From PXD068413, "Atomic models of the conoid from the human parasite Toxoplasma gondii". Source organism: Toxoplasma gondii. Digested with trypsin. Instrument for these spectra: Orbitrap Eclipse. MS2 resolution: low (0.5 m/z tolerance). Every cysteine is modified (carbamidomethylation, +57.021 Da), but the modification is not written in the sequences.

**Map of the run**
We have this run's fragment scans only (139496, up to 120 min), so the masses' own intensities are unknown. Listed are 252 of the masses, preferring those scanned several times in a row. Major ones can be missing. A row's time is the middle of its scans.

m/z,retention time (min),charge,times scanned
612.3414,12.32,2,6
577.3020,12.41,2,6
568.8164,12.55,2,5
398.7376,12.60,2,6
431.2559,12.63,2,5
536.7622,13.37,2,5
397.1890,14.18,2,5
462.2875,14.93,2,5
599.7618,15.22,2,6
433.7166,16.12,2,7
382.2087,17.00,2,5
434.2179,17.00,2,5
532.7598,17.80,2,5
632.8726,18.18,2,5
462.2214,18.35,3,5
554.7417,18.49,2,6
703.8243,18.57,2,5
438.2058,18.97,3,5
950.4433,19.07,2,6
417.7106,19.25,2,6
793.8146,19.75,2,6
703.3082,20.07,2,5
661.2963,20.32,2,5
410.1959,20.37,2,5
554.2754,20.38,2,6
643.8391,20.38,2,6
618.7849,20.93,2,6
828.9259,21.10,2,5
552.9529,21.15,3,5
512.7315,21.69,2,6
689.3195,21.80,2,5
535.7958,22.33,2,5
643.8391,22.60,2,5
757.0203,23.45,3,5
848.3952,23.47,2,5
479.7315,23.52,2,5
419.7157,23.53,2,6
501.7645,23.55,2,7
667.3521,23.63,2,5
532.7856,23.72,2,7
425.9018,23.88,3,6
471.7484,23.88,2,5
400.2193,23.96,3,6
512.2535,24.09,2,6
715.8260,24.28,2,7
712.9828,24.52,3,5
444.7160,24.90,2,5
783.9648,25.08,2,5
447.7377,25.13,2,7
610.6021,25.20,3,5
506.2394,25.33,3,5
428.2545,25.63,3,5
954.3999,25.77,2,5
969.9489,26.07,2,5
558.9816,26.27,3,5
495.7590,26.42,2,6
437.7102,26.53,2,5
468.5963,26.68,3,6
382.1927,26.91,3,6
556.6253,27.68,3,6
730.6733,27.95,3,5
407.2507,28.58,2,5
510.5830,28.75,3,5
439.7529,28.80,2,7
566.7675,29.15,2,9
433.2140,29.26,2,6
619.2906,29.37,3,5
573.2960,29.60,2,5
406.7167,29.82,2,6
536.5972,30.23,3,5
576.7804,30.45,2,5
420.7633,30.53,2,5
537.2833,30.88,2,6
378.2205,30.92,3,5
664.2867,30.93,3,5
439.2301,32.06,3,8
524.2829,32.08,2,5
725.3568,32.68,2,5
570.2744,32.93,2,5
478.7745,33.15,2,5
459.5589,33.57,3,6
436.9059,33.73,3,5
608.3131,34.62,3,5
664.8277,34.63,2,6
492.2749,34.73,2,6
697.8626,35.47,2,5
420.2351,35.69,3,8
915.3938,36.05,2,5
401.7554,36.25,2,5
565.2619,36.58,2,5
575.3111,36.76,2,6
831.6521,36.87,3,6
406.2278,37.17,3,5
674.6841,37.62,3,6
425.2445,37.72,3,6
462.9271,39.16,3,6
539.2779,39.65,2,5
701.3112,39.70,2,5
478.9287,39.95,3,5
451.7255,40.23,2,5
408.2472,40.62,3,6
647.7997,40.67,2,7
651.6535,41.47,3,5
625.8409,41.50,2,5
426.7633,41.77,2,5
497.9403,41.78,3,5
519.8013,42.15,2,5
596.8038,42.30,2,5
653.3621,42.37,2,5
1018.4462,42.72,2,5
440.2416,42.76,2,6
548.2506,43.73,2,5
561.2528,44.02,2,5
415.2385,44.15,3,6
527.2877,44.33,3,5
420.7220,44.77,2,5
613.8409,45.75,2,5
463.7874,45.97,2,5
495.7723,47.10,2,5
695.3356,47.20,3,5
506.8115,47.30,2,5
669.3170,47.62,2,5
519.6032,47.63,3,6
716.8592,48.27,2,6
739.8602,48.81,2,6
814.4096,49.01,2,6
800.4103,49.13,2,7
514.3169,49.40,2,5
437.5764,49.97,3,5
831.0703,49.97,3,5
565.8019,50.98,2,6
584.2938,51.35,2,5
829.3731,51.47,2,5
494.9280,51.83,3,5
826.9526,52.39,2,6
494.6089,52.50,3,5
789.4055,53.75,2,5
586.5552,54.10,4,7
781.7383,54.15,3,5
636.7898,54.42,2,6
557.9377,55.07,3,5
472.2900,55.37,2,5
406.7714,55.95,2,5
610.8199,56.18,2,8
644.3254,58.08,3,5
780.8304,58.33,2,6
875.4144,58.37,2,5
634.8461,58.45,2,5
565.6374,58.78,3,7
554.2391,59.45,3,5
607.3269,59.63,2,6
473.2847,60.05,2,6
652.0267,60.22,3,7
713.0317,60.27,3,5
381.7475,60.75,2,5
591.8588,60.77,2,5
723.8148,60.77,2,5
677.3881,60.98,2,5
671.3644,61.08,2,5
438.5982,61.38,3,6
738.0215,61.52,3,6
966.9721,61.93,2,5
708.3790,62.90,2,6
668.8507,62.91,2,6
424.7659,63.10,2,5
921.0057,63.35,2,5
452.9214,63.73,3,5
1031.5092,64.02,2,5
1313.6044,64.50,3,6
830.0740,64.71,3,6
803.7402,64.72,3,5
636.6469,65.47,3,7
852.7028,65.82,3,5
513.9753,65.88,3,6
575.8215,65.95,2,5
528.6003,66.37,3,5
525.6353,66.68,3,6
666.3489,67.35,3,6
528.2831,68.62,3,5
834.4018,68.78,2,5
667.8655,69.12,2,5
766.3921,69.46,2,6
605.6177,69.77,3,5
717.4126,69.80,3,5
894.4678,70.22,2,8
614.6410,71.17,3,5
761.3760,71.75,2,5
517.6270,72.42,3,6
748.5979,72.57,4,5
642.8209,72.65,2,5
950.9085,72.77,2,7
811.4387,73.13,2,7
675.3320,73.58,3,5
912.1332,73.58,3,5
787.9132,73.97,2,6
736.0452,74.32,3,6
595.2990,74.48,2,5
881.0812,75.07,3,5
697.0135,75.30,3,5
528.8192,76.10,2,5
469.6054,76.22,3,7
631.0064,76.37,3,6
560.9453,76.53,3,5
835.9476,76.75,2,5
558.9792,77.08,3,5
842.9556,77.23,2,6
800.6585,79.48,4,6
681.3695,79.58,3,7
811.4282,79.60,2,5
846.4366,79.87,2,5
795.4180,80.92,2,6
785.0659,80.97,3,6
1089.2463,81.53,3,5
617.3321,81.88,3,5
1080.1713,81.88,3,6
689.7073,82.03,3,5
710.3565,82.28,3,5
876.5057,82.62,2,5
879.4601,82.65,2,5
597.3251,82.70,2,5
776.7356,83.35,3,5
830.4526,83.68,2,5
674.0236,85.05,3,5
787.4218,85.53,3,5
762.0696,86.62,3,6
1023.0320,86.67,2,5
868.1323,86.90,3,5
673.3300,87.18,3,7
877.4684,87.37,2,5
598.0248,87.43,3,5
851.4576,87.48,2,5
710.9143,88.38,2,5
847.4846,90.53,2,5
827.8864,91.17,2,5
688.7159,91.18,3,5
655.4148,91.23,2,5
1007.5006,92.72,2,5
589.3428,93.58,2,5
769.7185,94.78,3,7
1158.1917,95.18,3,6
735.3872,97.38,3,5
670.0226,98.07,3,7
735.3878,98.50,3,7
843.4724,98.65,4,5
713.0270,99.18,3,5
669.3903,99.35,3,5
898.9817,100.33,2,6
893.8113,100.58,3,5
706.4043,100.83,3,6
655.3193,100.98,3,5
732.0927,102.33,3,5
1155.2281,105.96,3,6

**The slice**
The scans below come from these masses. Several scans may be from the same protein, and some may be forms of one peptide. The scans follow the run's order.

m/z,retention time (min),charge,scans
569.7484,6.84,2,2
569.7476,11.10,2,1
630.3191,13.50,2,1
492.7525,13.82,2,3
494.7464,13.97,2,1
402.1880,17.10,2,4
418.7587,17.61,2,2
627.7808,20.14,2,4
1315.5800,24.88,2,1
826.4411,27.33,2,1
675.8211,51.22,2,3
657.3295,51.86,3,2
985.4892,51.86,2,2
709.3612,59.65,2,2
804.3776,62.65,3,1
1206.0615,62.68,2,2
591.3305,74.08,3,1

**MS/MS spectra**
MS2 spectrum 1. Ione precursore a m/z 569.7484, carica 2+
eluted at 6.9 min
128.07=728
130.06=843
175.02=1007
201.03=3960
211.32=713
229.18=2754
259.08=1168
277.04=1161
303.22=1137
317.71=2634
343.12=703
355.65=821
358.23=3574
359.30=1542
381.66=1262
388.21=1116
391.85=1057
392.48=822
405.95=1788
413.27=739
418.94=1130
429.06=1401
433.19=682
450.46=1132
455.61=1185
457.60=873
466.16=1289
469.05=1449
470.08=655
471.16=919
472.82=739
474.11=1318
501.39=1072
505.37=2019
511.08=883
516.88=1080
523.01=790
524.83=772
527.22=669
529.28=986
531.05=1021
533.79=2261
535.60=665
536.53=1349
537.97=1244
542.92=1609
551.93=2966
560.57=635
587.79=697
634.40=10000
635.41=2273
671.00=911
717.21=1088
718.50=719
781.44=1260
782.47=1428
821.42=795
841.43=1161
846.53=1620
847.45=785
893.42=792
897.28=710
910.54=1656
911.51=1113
Sequence: VEEM[Oxidation]PSM[Oxidation]QR, probable
Protein: Glideosome-associated protein with multiple-membrane spans GAPM2B (TGRH88_033320, A0A7J6K6B4)
Identified fragments: {"303.22": "y2", "634.40": "y5", "317.71": "y5^2", "781.44": "y6", "910.54": "y7", "229.18": "b2", "358.23": "b3", "505.37": "b4", "433.19": "y3-NH3", "893.42": "y7-NH3", "211.32": "b2-H2O", "201.03": "a2", "635.41": "y5 iso1", "911.51": "y7 iso1"}

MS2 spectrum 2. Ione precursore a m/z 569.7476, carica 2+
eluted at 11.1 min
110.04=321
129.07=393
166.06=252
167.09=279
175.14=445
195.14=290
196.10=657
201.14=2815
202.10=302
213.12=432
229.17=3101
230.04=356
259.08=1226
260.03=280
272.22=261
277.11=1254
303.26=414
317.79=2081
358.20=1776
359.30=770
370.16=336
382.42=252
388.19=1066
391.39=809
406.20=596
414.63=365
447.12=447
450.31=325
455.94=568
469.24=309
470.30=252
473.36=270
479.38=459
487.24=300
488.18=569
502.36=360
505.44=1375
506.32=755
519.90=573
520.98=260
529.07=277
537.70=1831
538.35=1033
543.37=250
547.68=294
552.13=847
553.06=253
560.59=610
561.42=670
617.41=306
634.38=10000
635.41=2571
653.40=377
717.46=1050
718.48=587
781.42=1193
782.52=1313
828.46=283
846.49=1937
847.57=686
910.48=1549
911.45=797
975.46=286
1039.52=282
The same precursor as scan 1, but 4 min later. Recurring here: that scan's b2, b3, b4, y2, y5, y5^2, y6 and y7.
Sequence: VEEM[Oxidation]PSM[Oxidation]QR, confident
Protein: Glideosome-associated protein with multiple-membrane spans GAPM2B (TGRH88_033320, A0A7J6K6B4)
Identified fragments: {"175.14": "y1", "303.26": "y2", "450.31": "y3", "634.38": "y5", "317.79": "y5^2", "781.42": "y6", "391.39": "y6^2", "910.48": "y7", "1039.52": "y8", "229.17": "b2", "358.20": "b3", "505.44": "b4", "617.41": "y5-NH3", "487.24": "b4-H2O", "201.14": "a2", "635.41": "y5 iso1", "911.45": "y7 iso1"}

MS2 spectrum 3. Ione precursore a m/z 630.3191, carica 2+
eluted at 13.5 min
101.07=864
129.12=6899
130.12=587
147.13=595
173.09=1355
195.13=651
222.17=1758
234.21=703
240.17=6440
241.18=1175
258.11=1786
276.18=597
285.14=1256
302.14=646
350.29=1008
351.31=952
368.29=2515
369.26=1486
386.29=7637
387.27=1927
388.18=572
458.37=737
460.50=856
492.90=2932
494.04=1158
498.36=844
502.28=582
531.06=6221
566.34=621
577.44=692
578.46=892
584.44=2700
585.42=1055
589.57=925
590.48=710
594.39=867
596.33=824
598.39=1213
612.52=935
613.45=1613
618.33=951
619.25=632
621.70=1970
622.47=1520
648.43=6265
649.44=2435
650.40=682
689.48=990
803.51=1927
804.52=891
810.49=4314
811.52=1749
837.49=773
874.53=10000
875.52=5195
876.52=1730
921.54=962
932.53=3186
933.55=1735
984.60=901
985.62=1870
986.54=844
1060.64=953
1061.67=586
Sequence: EKQPEPGM[Oxidation]LSK, confident
Protein: Uncharacterized protein (TGRH88_081010, A0A7J6K6Z7)
Identified fragments: {"147.13": "y1", "234.21": "y2", "276.18": "y5^2", "648.43": "y6", "874.53": "y8", "258.11": "b2", "386.29": "b3", "612.52": "b5", "129.12": "y1-H2O", "984.60": "y9-H2O", "985.62": "y9-NH3", "240.17": "b2-H2O", "368.29": "b3-H2O", "594.39": "b5-H2O", "621.70": "parent-H2O^2", "387.27": "b3 iso1", "649.44": "y6 iso1", "875.52": "y8 iso1", "986.54": "y9-NH3 iso1"}

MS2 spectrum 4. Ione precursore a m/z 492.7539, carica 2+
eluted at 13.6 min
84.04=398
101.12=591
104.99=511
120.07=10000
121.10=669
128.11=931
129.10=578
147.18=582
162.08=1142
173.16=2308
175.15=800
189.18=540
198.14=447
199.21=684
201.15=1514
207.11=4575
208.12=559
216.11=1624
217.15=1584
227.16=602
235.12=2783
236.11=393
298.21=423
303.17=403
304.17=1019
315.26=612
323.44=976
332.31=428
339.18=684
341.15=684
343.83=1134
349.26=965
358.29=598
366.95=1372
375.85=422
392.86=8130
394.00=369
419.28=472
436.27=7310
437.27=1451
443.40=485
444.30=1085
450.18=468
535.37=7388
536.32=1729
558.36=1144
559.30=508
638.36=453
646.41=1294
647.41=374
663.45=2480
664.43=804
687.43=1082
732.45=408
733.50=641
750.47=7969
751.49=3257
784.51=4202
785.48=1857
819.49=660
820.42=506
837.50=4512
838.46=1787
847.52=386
Sequence: VTPENPAEK, probable
Protein: Uncharacterized protein (TGRH88_081010, A0A7J6K6Z7)
Identified fragments: {"147.18": "y1", "444.30": "y4", "558.36": "y5", "687.43": "y6", "784.51": "y7", "392.86": "y7^2", "443.40": "y8^2", "201.15": "b2", "298.21": "b3", "638.36": "b6", "838.46": "b8", "173.16": "a2", "559.30": "y5 iso1", "785.48": "y7 iso1"}

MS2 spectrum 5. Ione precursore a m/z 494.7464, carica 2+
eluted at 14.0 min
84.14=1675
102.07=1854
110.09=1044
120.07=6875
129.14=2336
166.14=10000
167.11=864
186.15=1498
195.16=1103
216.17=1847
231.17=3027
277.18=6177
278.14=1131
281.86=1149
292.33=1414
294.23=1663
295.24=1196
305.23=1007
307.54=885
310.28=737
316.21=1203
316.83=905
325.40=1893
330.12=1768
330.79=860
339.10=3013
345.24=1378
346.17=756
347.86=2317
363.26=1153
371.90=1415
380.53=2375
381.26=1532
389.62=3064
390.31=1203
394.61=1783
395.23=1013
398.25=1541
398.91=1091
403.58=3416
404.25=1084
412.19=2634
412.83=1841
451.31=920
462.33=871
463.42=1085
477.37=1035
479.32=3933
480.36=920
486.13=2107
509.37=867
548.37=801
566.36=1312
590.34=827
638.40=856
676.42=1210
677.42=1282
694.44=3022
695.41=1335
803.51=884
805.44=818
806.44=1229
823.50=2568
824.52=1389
Sequence: GKHGVSQEF, confident
Protein: Histone H2A (TGME49_261580, A0A125YFR3)
Identified fragments: {"166.14": "y1", "803.51": "y7", "186.15": "b2", "479.32": "b5", "566.36": "b6", "694.44": "b7", "823.50": "b8", "277.18": "y2-H2O", "305.23": "b3-H2O", "363.26": "b4-NH3", "462.33": "b5-NH3", "548.37": "b6-H2O", "676.42": "b7-H2O", "677.42": "b7-NH3", "805.44": "b8-H2O", "806.44": "b8-NH3", "110.09": "H immonium", "120.07": "F immonium", "480.36": "b5 iso1", "695.41": "b7 iso1", "824.52": "b8 iso1"}

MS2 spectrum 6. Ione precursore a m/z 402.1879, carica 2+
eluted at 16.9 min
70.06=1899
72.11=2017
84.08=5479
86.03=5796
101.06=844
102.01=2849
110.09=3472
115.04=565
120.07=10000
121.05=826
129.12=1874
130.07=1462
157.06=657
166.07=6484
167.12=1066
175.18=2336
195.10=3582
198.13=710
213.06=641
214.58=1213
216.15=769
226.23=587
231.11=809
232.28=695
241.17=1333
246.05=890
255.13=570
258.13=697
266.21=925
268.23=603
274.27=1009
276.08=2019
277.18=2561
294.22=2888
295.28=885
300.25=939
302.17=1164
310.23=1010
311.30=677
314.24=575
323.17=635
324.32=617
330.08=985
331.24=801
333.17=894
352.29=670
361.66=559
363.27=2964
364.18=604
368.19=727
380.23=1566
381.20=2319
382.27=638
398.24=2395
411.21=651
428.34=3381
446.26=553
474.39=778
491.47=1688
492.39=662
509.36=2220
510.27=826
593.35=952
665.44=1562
Relative to scan 5, the neutral mass is about 185.12 Da lighter. Recurring here: that scan's y1. Moved by the same mass: scan 5's b5 to 294.22 (b3 here), b6 to 381.20 (b4 here), b7 to 509.36 (b5 here).
Sequence: HGVSQEF, confident
Protein: Histone H2A (TGME49_261580, A0A125YFR3)
Identified fragments: {"166.07": "y1", "510.27": "y4", "195.10": "b2", "294.22": "b3", "381.20": "b4", "509.36": "b5", "276.08": "b3-H2O", "363.27": "b4-H2O", "266.21": "a3", "277.18": "y2-H2O or b3-NH3", "72.11": "V immonium", "120.07": "F immonium", "364.18": "b4-H2O iso1", "382.27": "b4 iso1"}

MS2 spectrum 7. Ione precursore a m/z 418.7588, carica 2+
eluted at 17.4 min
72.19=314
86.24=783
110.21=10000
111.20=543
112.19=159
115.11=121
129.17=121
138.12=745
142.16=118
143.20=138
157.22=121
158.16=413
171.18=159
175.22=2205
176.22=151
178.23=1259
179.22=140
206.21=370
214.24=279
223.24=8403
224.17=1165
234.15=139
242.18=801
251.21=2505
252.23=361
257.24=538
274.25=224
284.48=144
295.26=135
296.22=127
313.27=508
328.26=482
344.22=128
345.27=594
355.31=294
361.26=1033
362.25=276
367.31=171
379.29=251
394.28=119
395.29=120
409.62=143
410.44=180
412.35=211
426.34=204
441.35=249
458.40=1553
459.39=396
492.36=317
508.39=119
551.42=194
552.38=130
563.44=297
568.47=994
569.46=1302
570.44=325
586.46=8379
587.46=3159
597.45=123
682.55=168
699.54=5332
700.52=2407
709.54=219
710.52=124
Sequence: HIQLAVR, probable; alternatively HLQLAVR, unlikely
Protein: Histone H2A (TGME49_261580, A0A125YFR3)
Identified fragments, taking the likeliest candidate: {"175.22": "y1", "274.25": "y2", "345.27": "y3", "458.40": "y4", "586.46": "y5", "699.54": "y6", "251.21": "b2", "379.29": "b3", "492.36": "b4", "563.44": "b5", "158.16": "y1-NH3", "257.24": "y2-NH3", "328.26": "y3-NH3", "441.35": "y4-NH3", "568.47": "y5-H2O", "569.46": "y5-NH3", "361.26": "b3-H2O", "223.24": "a2", "72.19": "V immonium", "86.24": "L/I immonium", "459.39": "y4 iso1", "570.44": "y5-NH3 iso1", "587.46": "y5 iso1", "700.52": "y6 iso1"}

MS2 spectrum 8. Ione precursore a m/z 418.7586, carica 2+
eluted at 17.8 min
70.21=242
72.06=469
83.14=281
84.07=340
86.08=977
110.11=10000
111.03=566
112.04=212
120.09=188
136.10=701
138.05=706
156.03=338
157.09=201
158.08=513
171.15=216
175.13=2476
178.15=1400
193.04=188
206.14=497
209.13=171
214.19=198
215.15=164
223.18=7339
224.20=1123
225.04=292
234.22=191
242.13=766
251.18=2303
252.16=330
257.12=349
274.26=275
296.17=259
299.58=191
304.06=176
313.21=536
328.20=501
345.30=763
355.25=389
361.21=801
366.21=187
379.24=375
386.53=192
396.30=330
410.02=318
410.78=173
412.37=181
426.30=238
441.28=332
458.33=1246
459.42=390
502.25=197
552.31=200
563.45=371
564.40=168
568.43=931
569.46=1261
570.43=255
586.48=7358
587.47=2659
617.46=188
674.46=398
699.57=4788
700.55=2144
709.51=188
The same precursor as scan 7 and at about the same time. Recurring here: scan 7's b3, b5, y1, y2, y3, y4, y5 and y6.
Sequence: HIQLAVR, probable; alternatively HLQLAVR, unlikely
Protein: Histone H2A (TGME49_261580, A0A125YFR3)
Identified fragments, taking the likeliest candidate: {"175.13": "y1", "274.26": "y2", "345.30": "y3", "458.33": "y4", "586.48": "y5", "699.57": "y6", "251.18": "b2", "379.24": "b3", "563.45": "b5", "158.08": "y1-NH3", "257.12": "y2-NH3", "328.20": "y3-NH3", "441.28": "y4-NH3", "568.43": "y5-H2O", "569.46": "y5-NH3", "361.21": "b3-H2O", "223.18": "a2", "72.06": "V immonium", "86.08": "L/I immonium", "459.42": "y4 iso1", "564.40": "b5 iso1", "570.43": "y5-NH3 iso1", "587.47": "y5 iso1", "700.55": "y6 iso1"}

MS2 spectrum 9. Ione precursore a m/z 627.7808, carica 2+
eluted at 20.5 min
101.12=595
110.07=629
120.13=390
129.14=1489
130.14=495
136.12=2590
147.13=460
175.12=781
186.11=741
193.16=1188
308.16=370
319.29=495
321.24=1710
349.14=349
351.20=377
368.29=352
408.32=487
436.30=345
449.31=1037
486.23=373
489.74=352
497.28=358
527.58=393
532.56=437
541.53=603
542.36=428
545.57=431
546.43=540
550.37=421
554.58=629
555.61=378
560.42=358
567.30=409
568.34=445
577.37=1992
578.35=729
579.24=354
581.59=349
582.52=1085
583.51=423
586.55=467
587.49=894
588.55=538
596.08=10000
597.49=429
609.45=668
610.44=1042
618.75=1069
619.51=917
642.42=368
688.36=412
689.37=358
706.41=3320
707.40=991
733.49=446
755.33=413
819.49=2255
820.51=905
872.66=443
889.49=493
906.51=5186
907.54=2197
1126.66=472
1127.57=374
Sequence: GAGYSLEQCNR, confident
Protein: Uncharacterized protein (TGRH88_081010, A0A7J6K6Z7)
Identified fragments: {"175.12": "y1", "449.31": "y3", "577.37": "y4", "706.41": "y5", "819.49": "y6", "906.51": "y7", "1126.66": "y9", "129.14": "b2", "186.11": "b3", "349.14": "b4", "436.30": "b5", "688.36": "y5-H2O", "889.49": "y7-NH3", "101.12": "a2", "321.24": "a4", "408.32": "a5", "618.75": "parent-H2O^2", "136.12": "Y immonium", "578.35": "y4 iso1", "707.40": "y5 iso1", "820.51": "y6 iso1", "907.54": "y7 iso1", "1127.57": "y9 iso1"}

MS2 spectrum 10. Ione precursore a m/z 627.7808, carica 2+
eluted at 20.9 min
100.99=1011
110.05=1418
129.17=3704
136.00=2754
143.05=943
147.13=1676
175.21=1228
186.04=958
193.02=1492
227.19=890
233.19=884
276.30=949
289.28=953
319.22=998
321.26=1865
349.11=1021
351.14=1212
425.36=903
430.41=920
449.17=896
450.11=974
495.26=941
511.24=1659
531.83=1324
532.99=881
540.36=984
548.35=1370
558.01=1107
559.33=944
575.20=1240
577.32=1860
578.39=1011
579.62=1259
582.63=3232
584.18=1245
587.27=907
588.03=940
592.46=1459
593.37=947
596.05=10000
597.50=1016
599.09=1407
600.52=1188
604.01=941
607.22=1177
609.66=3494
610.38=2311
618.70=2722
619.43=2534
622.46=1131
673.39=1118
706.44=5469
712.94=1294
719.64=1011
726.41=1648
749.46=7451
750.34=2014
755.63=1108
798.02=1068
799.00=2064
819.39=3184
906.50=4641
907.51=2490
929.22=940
The same precursor as scan 9 and at about the same time. The peaks in common include scan 9's b3, b4, y1, y3, y4, y5, y6 and y7.
Sequence: GAGYSLEQCNR, confident
Protein: Uncharacterized protein (TGRH88_081010, A0A7J6K6Z7)
Identified fragments: {"175.21": "y1", "289.28": "y2", "449.17": "y3", "577.32": "y4", "706.44": "y5", "819.39": "y6", "906.50": "y7", "129.17": "b2", "186.04": "b3", "349.11": "b4", "559.33": "y4-H2O", "321.26": "a4", "907.51": "y7 iso1"}

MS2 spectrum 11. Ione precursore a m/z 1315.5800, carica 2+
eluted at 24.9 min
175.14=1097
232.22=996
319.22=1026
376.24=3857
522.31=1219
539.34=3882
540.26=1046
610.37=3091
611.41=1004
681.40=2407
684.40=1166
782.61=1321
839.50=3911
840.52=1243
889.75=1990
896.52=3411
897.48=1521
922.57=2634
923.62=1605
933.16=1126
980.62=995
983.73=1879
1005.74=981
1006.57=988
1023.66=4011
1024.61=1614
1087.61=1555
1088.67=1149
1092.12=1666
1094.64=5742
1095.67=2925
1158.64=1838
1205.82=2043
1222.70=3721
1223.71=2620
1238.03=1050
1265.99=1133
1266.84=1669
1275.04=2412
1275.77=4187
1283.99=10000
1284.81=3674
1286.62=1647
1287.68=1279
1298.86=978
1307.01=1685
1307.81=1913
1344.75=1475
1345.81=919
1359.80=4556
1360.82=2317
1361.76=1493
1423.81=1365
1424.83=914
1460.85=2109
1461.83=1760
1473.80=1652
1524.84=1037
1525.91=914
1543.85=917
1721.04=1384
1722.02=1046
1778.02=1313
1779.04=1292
Sequence: VGNNSETSGPYTHQATM[Oxidation]GTAAYGSGR, confident
Protein: Glideosome-associated protein with multiple-membrane spans GAPM2B (TGRH88_033320, A0A7J6K6B4)
Identified fragments: {"175.14": "y1", "232.22": "y2", "319.22": "y3", "376.24": "y4", "539.34": "y5", "610.37": "y6", "681.40": "y7", "839.50": "y9", "1087.61": "y11", "1158.64": "y12", "1286.62": "y13", "1423.81": "y14", "1524.84": "y15", "1344.75": "b13", "1543.85": "b15", "896.52": "b17^2", "522.31": "y5-NH3", "1006.57": "y20-H2O^2", "684.40": "b7-H2O", "540.26": "y5 iso1", "611.41": "y6 iso1", "840.52": "y9 iso1", "1088.67": "y11 iso1", "1287.68": "y13 iso1", "1345.81": "b13 iso1", "1424.83": "y14 iso1", "1525.91": "y15 iso1"}

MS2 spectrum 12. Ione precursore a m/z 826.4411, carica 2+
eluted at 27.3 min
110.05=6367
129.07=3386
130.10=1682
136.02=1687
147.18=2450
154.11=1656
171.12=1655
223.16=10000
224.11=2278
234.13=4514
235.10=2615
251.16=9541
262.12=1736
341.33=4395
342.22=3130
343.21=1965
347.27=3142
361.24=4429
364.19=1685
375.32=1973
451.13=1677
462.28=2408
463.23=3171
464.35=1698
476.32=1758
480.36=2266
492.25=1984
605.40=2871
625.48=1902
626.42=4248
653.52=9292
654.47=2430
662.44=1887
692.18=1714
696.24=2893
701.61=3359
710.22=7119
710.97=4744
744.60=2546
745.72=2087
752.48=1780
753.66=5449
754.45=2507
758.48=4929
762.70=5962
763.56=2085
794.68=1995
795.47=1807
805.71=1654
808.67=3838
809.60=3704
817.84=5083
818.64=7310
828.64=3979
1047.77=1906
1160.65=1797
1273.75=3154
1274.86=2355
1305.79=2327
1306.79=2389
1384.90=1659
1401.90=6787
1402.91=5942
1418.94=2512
Compared with scan 7, this peptide measures about 815.36 Da heavier. Shared peaks include that scan's b2 and b4. Moved by the same mass: scan 7's y3 to 1160.65 (y10 here), y4 to 1273.75 (y11 here), y5 to 1401.90 (y12 here).
Sequence: HIQLAVRNDEELSK, confident
Protein: Histone H2A (TGME49_261580, A0A125YFR3)
Identified fragments: {"147.18": "y1", "234.13": "y2", "347.27": "y3", "476.32": "y4", "605.40": "y5", "1160.65": "y10", "1273.75": "y11", "1401.90": "y12", "701.61": "y12^2", "251.16": "b2", "492.25": "b4", "662.44": "b6", "818.64": "b7", "1047.77": "b9", "1305.79": "b11", "653.52": "b11^2", "1418.94": "b12", "710.22": "b12^2", "753.66": "b13^2", "129.07": "y1-H2O", "361.24": "b3-H2O", "223.16": "a2", "817.84": "parent-H2O^2", "1274.86": "y11 iso1", "1306.79": "b11 iso1", "1402.91": "y12 iso1"}

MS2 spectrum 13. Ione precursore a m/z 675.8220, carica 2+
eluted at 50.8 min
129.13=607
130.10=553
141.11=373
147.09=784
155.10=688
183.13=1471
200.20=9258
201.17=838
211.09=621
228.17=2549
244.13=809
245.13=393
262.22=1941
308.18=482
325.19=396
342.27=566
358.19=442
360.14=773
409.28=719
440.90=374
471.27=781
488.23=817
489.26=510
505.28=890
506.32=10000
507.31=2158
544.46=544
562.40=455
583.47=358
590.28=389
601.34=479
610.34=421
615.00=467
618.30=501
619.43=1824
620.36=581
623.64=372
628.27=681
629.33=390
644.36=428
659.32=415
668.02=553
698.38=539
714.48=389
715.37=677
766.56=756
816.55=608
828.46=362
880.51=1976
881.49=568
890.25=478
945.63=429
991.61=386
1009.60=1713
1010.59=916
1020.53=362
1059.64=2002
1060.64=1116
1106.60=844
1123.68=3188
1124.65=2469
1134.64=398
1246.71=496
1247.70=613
Sequence: NLNENM[Oxidation]LPFDK, confident
Protein: Glideosome-associated protein with multiple-membrane spans GAPM2B (TGRH88_033320, A0A7J6K6B4)
Identified fragments: {"147.09": "y1", "262.22": "y2", "409.28": "y3", "506.32": "y4", "619.43": "y5", "766.56": "y6", "880.51": "y7", "440.90": "y7^2", "1009.60": "y8", "505.28": "y8^2", "1123.68": "y9", "562.40": "y9^2", "228.17": "b2", "342.27": "b3", "471.27": "b4", "129.13": "y1-H2O", "244.13": "y2-H2O", "488.23": "y4-H2O", "601.34": "y5-H2O", "991.61": "y8-H2O", "1106.60": "y9-NH3", "211.09": "b2-NH3", "325.19": "b3-NH3", "714.48": "b6-H2O", "715.37": "b6-NH3", "828.46": "b7-NH3", "200.20": "a2", "507.31": "y4 iso1", "620.36": "y5 iso1", "881.49": "y7 iso1", "1010.59": "y8 iso1", "1124.65": "y9 iso1"}

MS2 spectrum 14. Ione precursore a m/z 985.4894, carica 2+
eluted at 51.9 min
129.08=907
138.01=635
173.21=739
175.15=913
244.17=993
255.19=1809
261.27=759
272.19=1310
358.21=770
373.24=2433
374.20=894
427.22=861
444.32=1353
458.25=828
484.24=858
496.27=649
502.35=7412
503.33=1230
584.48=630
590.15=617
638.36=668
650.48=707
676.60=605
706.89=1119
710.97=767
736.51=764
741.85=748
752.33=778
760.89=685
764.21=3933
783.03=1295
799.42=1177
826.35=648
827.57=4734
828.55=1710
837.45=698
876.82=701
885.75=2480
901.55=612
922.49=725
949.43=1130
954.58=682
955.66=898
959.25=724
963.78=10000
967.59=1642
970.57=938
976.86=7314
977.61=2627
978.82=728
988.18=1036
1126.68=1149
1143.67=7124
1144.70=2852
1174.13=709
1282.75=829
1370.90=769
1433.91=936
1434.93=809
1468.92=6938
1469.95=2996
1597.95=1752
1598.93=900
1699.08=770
Sequence: SINENLRPPANFDETPR, confident
Protein: Glideosome-associated protein with multiple-membrane spans GAPM2B (TGRH88_033320, A0A7J6K6B4)
Identified fragments: {"175.15": "y1", "272.19": "y2", "373.24": "y3", "502.35": "y4", "949.43": "y8", "1143.67": "y10", "650.48": "y11^2", "706.89": "y12^2", "885.75": "y15^2", "444.32": "b4", "827.57": "b7", "1468.92": "b13", "1597.95": "b14", "1699.08": "b15", "255.19": "y2-NH3", "484.24": "y4-H2O", "1126.68": "y10-NH3", "1282.75": "y11-NH3", "427.22": "b4-NH3", "173.21": "a2", "764.21": "y13^2 or y6", "799.42": "a7 or b14^2", "976.86": "parent-H2O^2", "503.33": "y4 iso1", "828.55": "b7 iso1", "1144.70": "y10 iso1", "1469.95": "b13 iso1", "1598.93": "b14 iso1"}

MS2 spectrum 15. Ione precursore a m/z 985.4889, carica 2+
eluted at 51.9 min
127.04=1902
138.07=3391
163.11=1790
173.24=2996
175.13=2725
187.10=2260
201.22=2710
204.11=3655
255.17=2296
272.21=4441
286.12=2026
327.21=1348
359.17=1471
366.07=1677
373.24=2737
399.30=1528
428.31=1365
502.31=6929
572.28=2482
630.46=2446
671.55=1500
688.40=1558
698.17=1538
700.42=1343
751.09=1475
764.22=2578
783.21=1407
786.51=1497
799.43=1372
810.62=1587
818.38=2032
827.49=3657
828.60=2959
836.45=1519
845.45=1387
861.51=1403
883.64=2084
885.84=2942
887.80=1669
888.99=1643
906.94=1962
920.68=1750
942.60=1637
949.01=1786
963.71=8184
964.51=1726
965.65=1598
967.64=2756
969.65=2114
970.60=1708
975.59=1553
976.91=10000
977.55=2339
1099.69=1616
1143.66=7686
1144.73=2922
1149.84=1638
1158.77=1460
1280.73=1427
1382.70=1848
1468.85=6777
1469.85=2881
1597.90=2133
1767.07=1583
Same precursor as scan 14 and at about the same time. The peaks in common include that scan's b7, b13, b14, y1, y2, y3, y4 and y10.
Sequence: SINENLRPPANFDETPR, confident
Protein: Glideosome-associated protein with multiple-membrane spans GAPM2B (TGRH88_033320, A0A7J6K6B4)
Identified fragments: {"175.13": "y1", "272.21": "y2", "373.24": "y3", "502.31": "y4", "1143.66": "y10", "572.28": "y10^2", "201.22": "b2", "827.49": "b7", "1468.85": "b13", "1597.90": "b14", "255.17": "y2-NH3", "861.51": "y7-NH3", "173.24": "a2", "764.22": "y13^2 or y6", "799.43": "a7 or b14^2", "976.91": "parent-H2O^2", "1144.73": "y10 iso1", "1469.85": "b13 iso1"}

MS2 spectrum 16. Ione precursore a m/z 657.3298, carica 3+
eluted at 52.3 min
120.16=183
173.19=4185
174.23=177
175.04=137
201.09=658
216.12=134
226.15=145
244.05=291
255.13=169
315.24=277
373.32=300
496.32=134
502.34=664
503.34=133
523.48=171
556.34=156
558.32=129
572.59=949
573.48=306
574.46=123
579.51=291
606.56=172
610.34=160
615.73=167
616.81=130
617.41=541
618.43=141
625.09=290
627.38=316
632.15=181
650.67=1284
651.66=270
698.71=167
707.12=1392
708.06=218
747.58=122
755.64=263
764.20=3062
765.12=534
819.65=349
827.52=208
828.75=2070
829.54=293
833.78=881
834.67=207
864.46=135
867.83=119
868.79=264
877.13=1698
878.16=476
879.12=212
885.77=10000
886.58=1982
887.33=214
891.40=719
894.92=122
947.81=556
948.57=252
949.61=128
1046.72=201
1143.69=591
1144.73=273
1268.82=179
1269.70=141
Same neutral mass as scan 14, at another charge and at about the same time. Recurring here: that scan's b7, y3, y4, y10, y11^2, y12^2 and y15^2.
Sequence: SINENLRPPANFDETPR, confident
Protein: Glideosome-associated protein with multiple-membrane spans GAPM2B (TGRH88_033320, A0A7J6K6B4)
Identified fragments: {"373.32": "y3", "502.34": "y4", "617.41": "y5", "1046.72": "y9", "1143.69": "y10", "572.59": "y10^2", "650.67": "y11^2", "707.12": "y12^2", "828.75": "y14^2", "885.77": "y15^2", "201.09": "b2", "315.24": "b3", "827.52": "b7", "819.65": "y14-H2O^2", "173.19": "a2", "764.20": "y13^2 or y6", "503.34": "y4 iso1", "618.43": "y5 iso1", "1144.73": "y10 iso1"}

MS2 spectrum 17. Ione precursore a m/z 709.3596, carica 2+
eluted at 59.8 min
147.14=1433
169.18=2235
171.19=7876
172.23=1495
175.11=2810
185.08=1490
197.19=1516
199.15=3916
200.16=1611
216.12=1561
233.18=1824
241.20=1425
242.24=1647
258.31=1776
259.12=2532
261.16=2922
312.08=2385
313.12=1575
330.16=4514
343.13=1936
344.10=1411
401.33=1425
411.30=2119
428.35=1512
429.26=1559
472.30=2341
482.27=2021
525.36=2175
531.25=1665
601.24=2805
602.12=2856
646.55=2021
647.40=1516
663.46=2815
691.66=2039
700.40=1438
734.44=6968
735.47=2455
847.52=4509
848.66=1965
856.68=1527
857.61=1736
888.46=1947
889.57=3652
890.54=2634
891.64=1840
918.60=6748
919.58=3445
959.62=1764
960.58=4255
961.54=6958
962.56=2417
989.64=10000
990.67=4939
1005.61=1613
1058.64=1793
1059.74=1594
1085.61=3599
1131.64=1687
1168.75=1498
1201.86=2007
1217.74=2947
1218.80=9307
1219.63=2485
Sequence: EEAVAAIACLSQR, confident
Protein: Uncharacterized protein (TGRH88_081010, A0A7J6K6Z7)
Identified fragments: {"175.11": "y1", "663.46": "y5", "734.44": "y6", "847.52": "y7", "918.60": "y8", "989.64": "y9", "259.12": "b2", "330.16": "b3", "429.26": "b4", "241.20": "b2-H2O", "411.30": "b4-H2O", "482.27": "b5-H2O", "401.33": "a4", "472.30": "a5", "700.40": "parent-H2O^2", "735.47": "y6 iso1", "848.66": "y7 iso1", "919.58": "y8 iso1", "990.67": "y9 iso1"}

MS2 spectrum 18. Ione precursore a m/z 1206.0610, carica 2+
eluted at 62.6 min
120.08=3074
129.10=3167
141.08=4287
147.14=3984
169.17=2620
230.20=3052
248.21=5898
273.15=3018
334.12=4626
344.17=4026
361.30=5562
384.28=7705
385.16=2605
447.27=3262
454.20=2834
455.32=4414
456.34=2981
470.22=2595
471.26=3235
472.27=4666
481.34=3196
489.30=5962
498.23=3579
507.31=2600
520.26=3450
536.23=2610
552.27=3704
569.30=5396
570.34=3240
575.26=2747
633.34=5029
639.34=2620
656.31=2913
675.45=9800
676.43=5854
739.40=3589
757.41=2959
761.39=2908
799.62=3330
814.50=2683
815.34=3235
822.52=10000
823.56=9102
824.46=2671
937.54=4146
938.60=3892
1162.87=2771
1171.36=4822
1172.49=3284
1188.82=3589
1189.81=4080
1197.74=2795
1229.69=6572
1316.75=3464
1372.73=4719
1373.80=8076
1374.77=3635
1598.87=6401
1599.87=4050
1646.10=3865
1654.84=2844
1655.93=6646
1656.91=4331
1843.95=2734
Sequence: APTGQNSTGPQGSGSFDFGEQLTK, confident
Protein: Glideosome-associated protein with multiple-membrane spans GAPM2B (TGRH88_033320, A0A7J6K6B4)
Identified fragments: {"147.14": "y1", "248.21": "y2", "361.30": "y3", "489.30": "y4", "675.45": "y6", "822.52": "y7", "937.54": "y8", "1372.73": "y13", "799.62": "y15^2", "1654.84": "y16", "169.17": "b2", "455.32": "b5", "569.30": "b6", "656.31": "b7", "757.41": "b8", "814.50": "b9", "129.10": "y1-H2O", "552.27": "b6-NH3", "639.34": "b7-NH3", "739.40": "b8-H2O", "141.08": "a2", "120.08": "F immonium"}

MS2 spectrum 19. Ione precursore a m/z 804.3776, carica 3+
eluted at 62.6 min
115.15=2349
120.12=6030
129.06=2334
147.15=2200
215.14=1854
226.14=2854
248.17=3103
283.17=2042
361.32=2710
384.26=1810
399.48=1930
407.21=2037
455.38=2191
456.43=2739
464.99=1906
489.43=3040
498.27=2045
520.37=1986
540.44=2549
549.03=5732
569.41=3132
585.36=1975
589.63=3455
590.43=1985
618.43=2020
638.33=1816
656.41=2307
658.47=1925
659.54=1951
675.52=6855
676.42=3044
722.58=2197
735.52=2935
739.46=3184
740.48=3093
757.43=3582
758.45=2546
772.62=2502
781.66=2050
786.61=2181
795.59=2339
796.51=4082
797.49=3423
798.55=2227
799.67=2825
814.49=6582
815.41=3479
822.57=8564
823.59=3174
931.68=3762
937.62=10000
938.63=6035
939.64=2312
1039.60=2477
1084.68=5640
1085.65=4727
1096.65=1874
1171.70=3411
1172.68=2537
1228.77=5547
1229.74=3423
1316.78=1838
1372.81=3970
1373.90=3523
The same neutral mass as scan 18, in a different charge state and at about the same time. Shared peaks include scan 18's y2, y3, y4, y6, y7, y8, y13 and y15^2.
Sequence: APTGQNSTGPQGSGSFDFGEQLTK, probable
Protein: Glideosome-associated protein with multiple-membrane spans GAPM2B (TGRH88_033320, A0A7J6K6B4)
Identified fragments: {"147.15": "y1", "248.17": "y2", "361.32": "y3", "489.43": "y4", "618.43": "y5", "675.52": "y6", "822.57": "y7", "937.62": "y8", "1084.68": "y9", "1171.70": "y10", "1228.77": "y11", "1372.81": "y13", "799.67": "y15^2", "455.38": "b5", "569.41": "b6", "656.41": "b7", "757.43": "b8", "814.49": "b9", "456.43": "b10^2", "1039.60": "b11", "520.37": "b11^2", "1096.65": "b12", "549.03": "b12^2", "795.59": "b17^2", "638.33": "b7-H2O", "739.46": "b8-H2O", "796.51": "b9-H2O", "786.61": "b17-H2O^2", "658.47": "y12^2 or y6-NH3", "120.12": "F immonium", "676.42": "y6 iso1", "815.41": "b9 iso1", "823.59": "y7 iso1", "938.63": "y8 iso1", "1085.65": "y9 iso1", "1172.68": "y10 iso1", "1229.74": "y11 iso1", "1373.90": "y13 iso1"}

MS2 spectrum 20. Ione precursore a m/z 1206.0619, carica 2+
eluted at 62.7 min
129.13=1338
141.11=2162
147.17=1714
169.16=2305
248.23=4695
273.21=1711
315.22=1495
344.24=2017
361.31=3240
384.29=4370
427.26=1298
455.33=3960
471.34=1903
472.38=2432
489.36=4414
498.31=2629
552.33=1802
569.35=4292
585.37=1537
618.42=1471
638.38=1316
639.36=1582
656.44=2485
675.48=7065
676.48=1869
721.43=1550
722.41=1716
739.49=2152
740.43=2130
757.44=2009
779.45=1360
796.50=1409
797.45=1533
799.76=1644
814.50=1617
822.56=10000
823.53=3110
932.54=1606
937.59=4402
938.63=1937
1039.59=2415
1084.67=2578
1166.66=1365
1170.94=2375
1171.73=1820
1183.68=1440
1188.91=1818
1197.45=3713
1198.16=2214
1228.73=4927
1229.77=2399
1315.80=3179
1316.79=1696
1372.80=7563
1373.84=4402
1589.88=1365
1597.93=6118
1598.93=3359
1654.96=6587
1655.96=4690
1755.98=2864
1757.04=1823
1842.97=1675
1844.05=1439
The same neutral mass as scan 19, in a different charge state and at about the same time. Recurring here: scan 19's y6, y7, y8, y9, y10, y11, y13 and y15^2.
Sequence: APTGQNSTGPQGSGSFDFGEQLTK, confident
Protein: Glideosome-associated protein with multiple-membrane spans GAPM2B (TGRH88_033320, A0A7J6K6B4)
Identified fragments: {"147.17": "y1", "248.23": "y2", "361.31": "y3", "489.36": "y4", "618.42": "y5", "675.48": "y6", "822.56": "y7", "937.59": "y8", "1084.67": "y9", "1171.73": "y10", "1228.73": "y11", "1315.80": "y12", "1372.80": "y13", "1597.93": "y15", "799.76": "y15^2", "1654.96": "y16", "1755.98": "y17", "1842.97": "y18", "1170.94": "y23^2", "169.16": "b2", "455.33": "b5", "569.35": "b6", "656.44": "b7", "757.44": "b8", "814.50": "b9", "1039.59": "b11", "1183.68": "b13", "1589.88": "b17", "129.13": "y1-H2O", "344.24": "y3-NH3", "471.34": "y4-H2O", "472.38": "y4-NH3", "552.33": "b6-NH3", "638.38": "b7-H2O", "639.36": "b7-NH3", "739.49": "b8-H2O", "796.50": "b9-H2O", "797.45": "b9-NH3", "1166.66": "b13-NH3", "141.11": "a2", "427.26": "a5", "1197.45": "parent-H2O^2", "676.48": "y6 iso1", "823.53": "y7 iso1", "938.63": "y8 iso1", "1229.77": "y11 iso1", "1316.79": "y12 iso1", "1373.84": "y13 iso1", "1598.93": "y15 iso1", "1655.96": "y16 iso1", "1757.04": "y17 iso1", "1844.05": "y18 iso1"}

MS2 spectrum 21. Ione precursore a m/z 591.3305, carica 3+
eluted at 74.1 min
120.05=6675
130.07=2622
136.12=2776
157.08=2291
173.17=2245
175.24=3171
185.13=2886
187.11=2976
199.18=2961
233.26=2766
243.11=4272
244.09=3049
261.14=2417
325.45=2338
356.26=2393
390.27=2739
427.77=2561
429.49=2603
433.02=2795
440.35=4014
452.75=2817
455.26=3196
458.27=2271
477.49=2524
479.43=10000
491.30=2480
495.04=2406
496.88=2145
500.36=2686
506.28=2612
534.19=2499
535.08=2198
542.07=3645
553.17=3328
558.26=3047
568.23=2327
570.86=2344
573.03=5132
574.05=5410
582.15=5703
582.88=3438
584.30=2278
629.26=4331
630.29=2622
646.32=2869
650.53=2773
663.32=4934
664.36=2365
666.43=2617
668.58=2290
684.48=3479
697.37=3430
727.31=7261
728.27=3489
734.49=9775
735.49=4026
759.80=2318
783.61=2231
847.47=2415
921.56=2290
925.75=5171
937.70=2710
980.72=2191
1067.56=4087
Compared with scan 17, the neutral mass is about 354.27 Da heavier. Shared peaks include that scan's y1, y5, y6 and y7. Moved by the same mass: scan 17's b3 to 684.48 (b6 here), b4 to 783.61 (b7 here).
Sequence: LLKEEAVAAIACLSQR, confident
Protein: Uncharacterized protein (TGRH88_081010, A0A7J6K6Z7)
Identified fragments: {"175.24": "y1", "390.27": "y3", "663.32": "y5", "734.49": "y6", "847.47": "y7", "684.48": "b6", "783.61": "b7", "427.77": "b8^2", "925.75": "b9", "666.43": "b6-H2O", "664.36": "y5 iso1"}

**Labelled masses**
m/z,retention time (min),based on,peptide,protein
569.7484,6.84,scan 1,VEEM[Oxidation]PSM[Oxidation]QR,Glideosome-associated protein with multiple-membrane spans GAPM2B (A0A7J6K6B4)
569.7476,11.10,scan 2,VEEM[Oxidation]PSM[Oxidation]QR,Glideosome-associated protein with multiple-membrane spans GAPM2B (A0A7J6K6B4)
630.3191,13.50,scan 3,EKQPEPGM[Oxidation]LSK,Uncharacterized protein (A0A7J6K6Z7)
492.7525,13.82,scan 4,VTPENPAEK,Uncharacterized protein (A0A7J6K6Z7)
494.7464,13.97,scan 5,GKHGVSQEF,Histone H2A (A0A125YFR3)
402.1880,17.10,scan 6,HGVSQEF,Histone H2A (A0A125YFR3)
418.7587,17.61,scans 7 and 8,HIQLAVR,Histone H2A (A0A125YFR3)
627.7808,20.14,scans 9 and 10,GAGYSLEQCNR,Uncharacterized protein (A0A7J6K6Z7)
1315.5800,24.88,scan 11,VGNNSETSGPYTHQATM[Oxidation]GTAAYGSGR,Glideosome-associated protein with multiple-membrane spans GAPM2B (A0A7J6K6B4)
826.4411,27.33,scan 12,HIQLAVRNDEELSK,Histone H2A (A0A125YFR3)
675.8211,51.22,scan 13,NLNENM[Oxidation]LPFDK,Glideosome-associated protein with multiple-membrane spans GAPM2B (A0A7J6K6B4)
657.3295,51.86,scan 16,SINENLRPPANFDETPR,Glideosome-associated protein with multiple-membrane spans GAPM2B (A0A7J6K6B4)
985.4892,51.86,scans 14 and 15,SINENLRPPANFDETPR,Glideosome-associated protein with multiple-membrane spans GAPM2B (A0A7J6K6B4)
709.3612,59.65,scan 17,EEAVAAIACLSQR,Uncharacterized protein (A0A7J6K6Z7)
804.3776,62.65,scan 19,APTGQNSTGPQGSGSFDFGEQLTK,Glideosome-associated protein with multiple-membrane spans GAPM2B (A0A7J6K6B4)
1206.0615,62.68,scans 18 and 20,APTGQNSTGPQGSGSFDFGEQLTK,Glideosome-associated protein with multiple-membrane spans GAPM2B (A0A7J6K6B4)
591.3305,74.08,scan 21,LLKEEAVAAIACLSQR,Uncharacterized protein (A0A7J6K6Z7)

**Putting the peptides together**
- Scans 1, 2, 11, 13, 14, 15, 16, 18, 19 and 20: 5 peptides of Glideosome-associated protein with multiple-membrane spans GAPM2B (TGRH88_033320, A0A7J6K6B4). These scans cover residues 104-127, 132-148, 386-422 and 430-438 of its 500 residues.
- Scans 3, 4, 9, 10, 17 and 21: 5 peptides of Uncharacterized protein (TGRH88_081010, A0A7J6K6Z7). These scans cover residues 162-172, 180-204 and 226-236 of its 252 residues.
- Scans 5, 6, 7, 8 and 12: 4 peptides of Histone H2A (TGME49_261580, A0A125YFR3). These scans cover residues 85-98 and 127-135 of its 135 residues.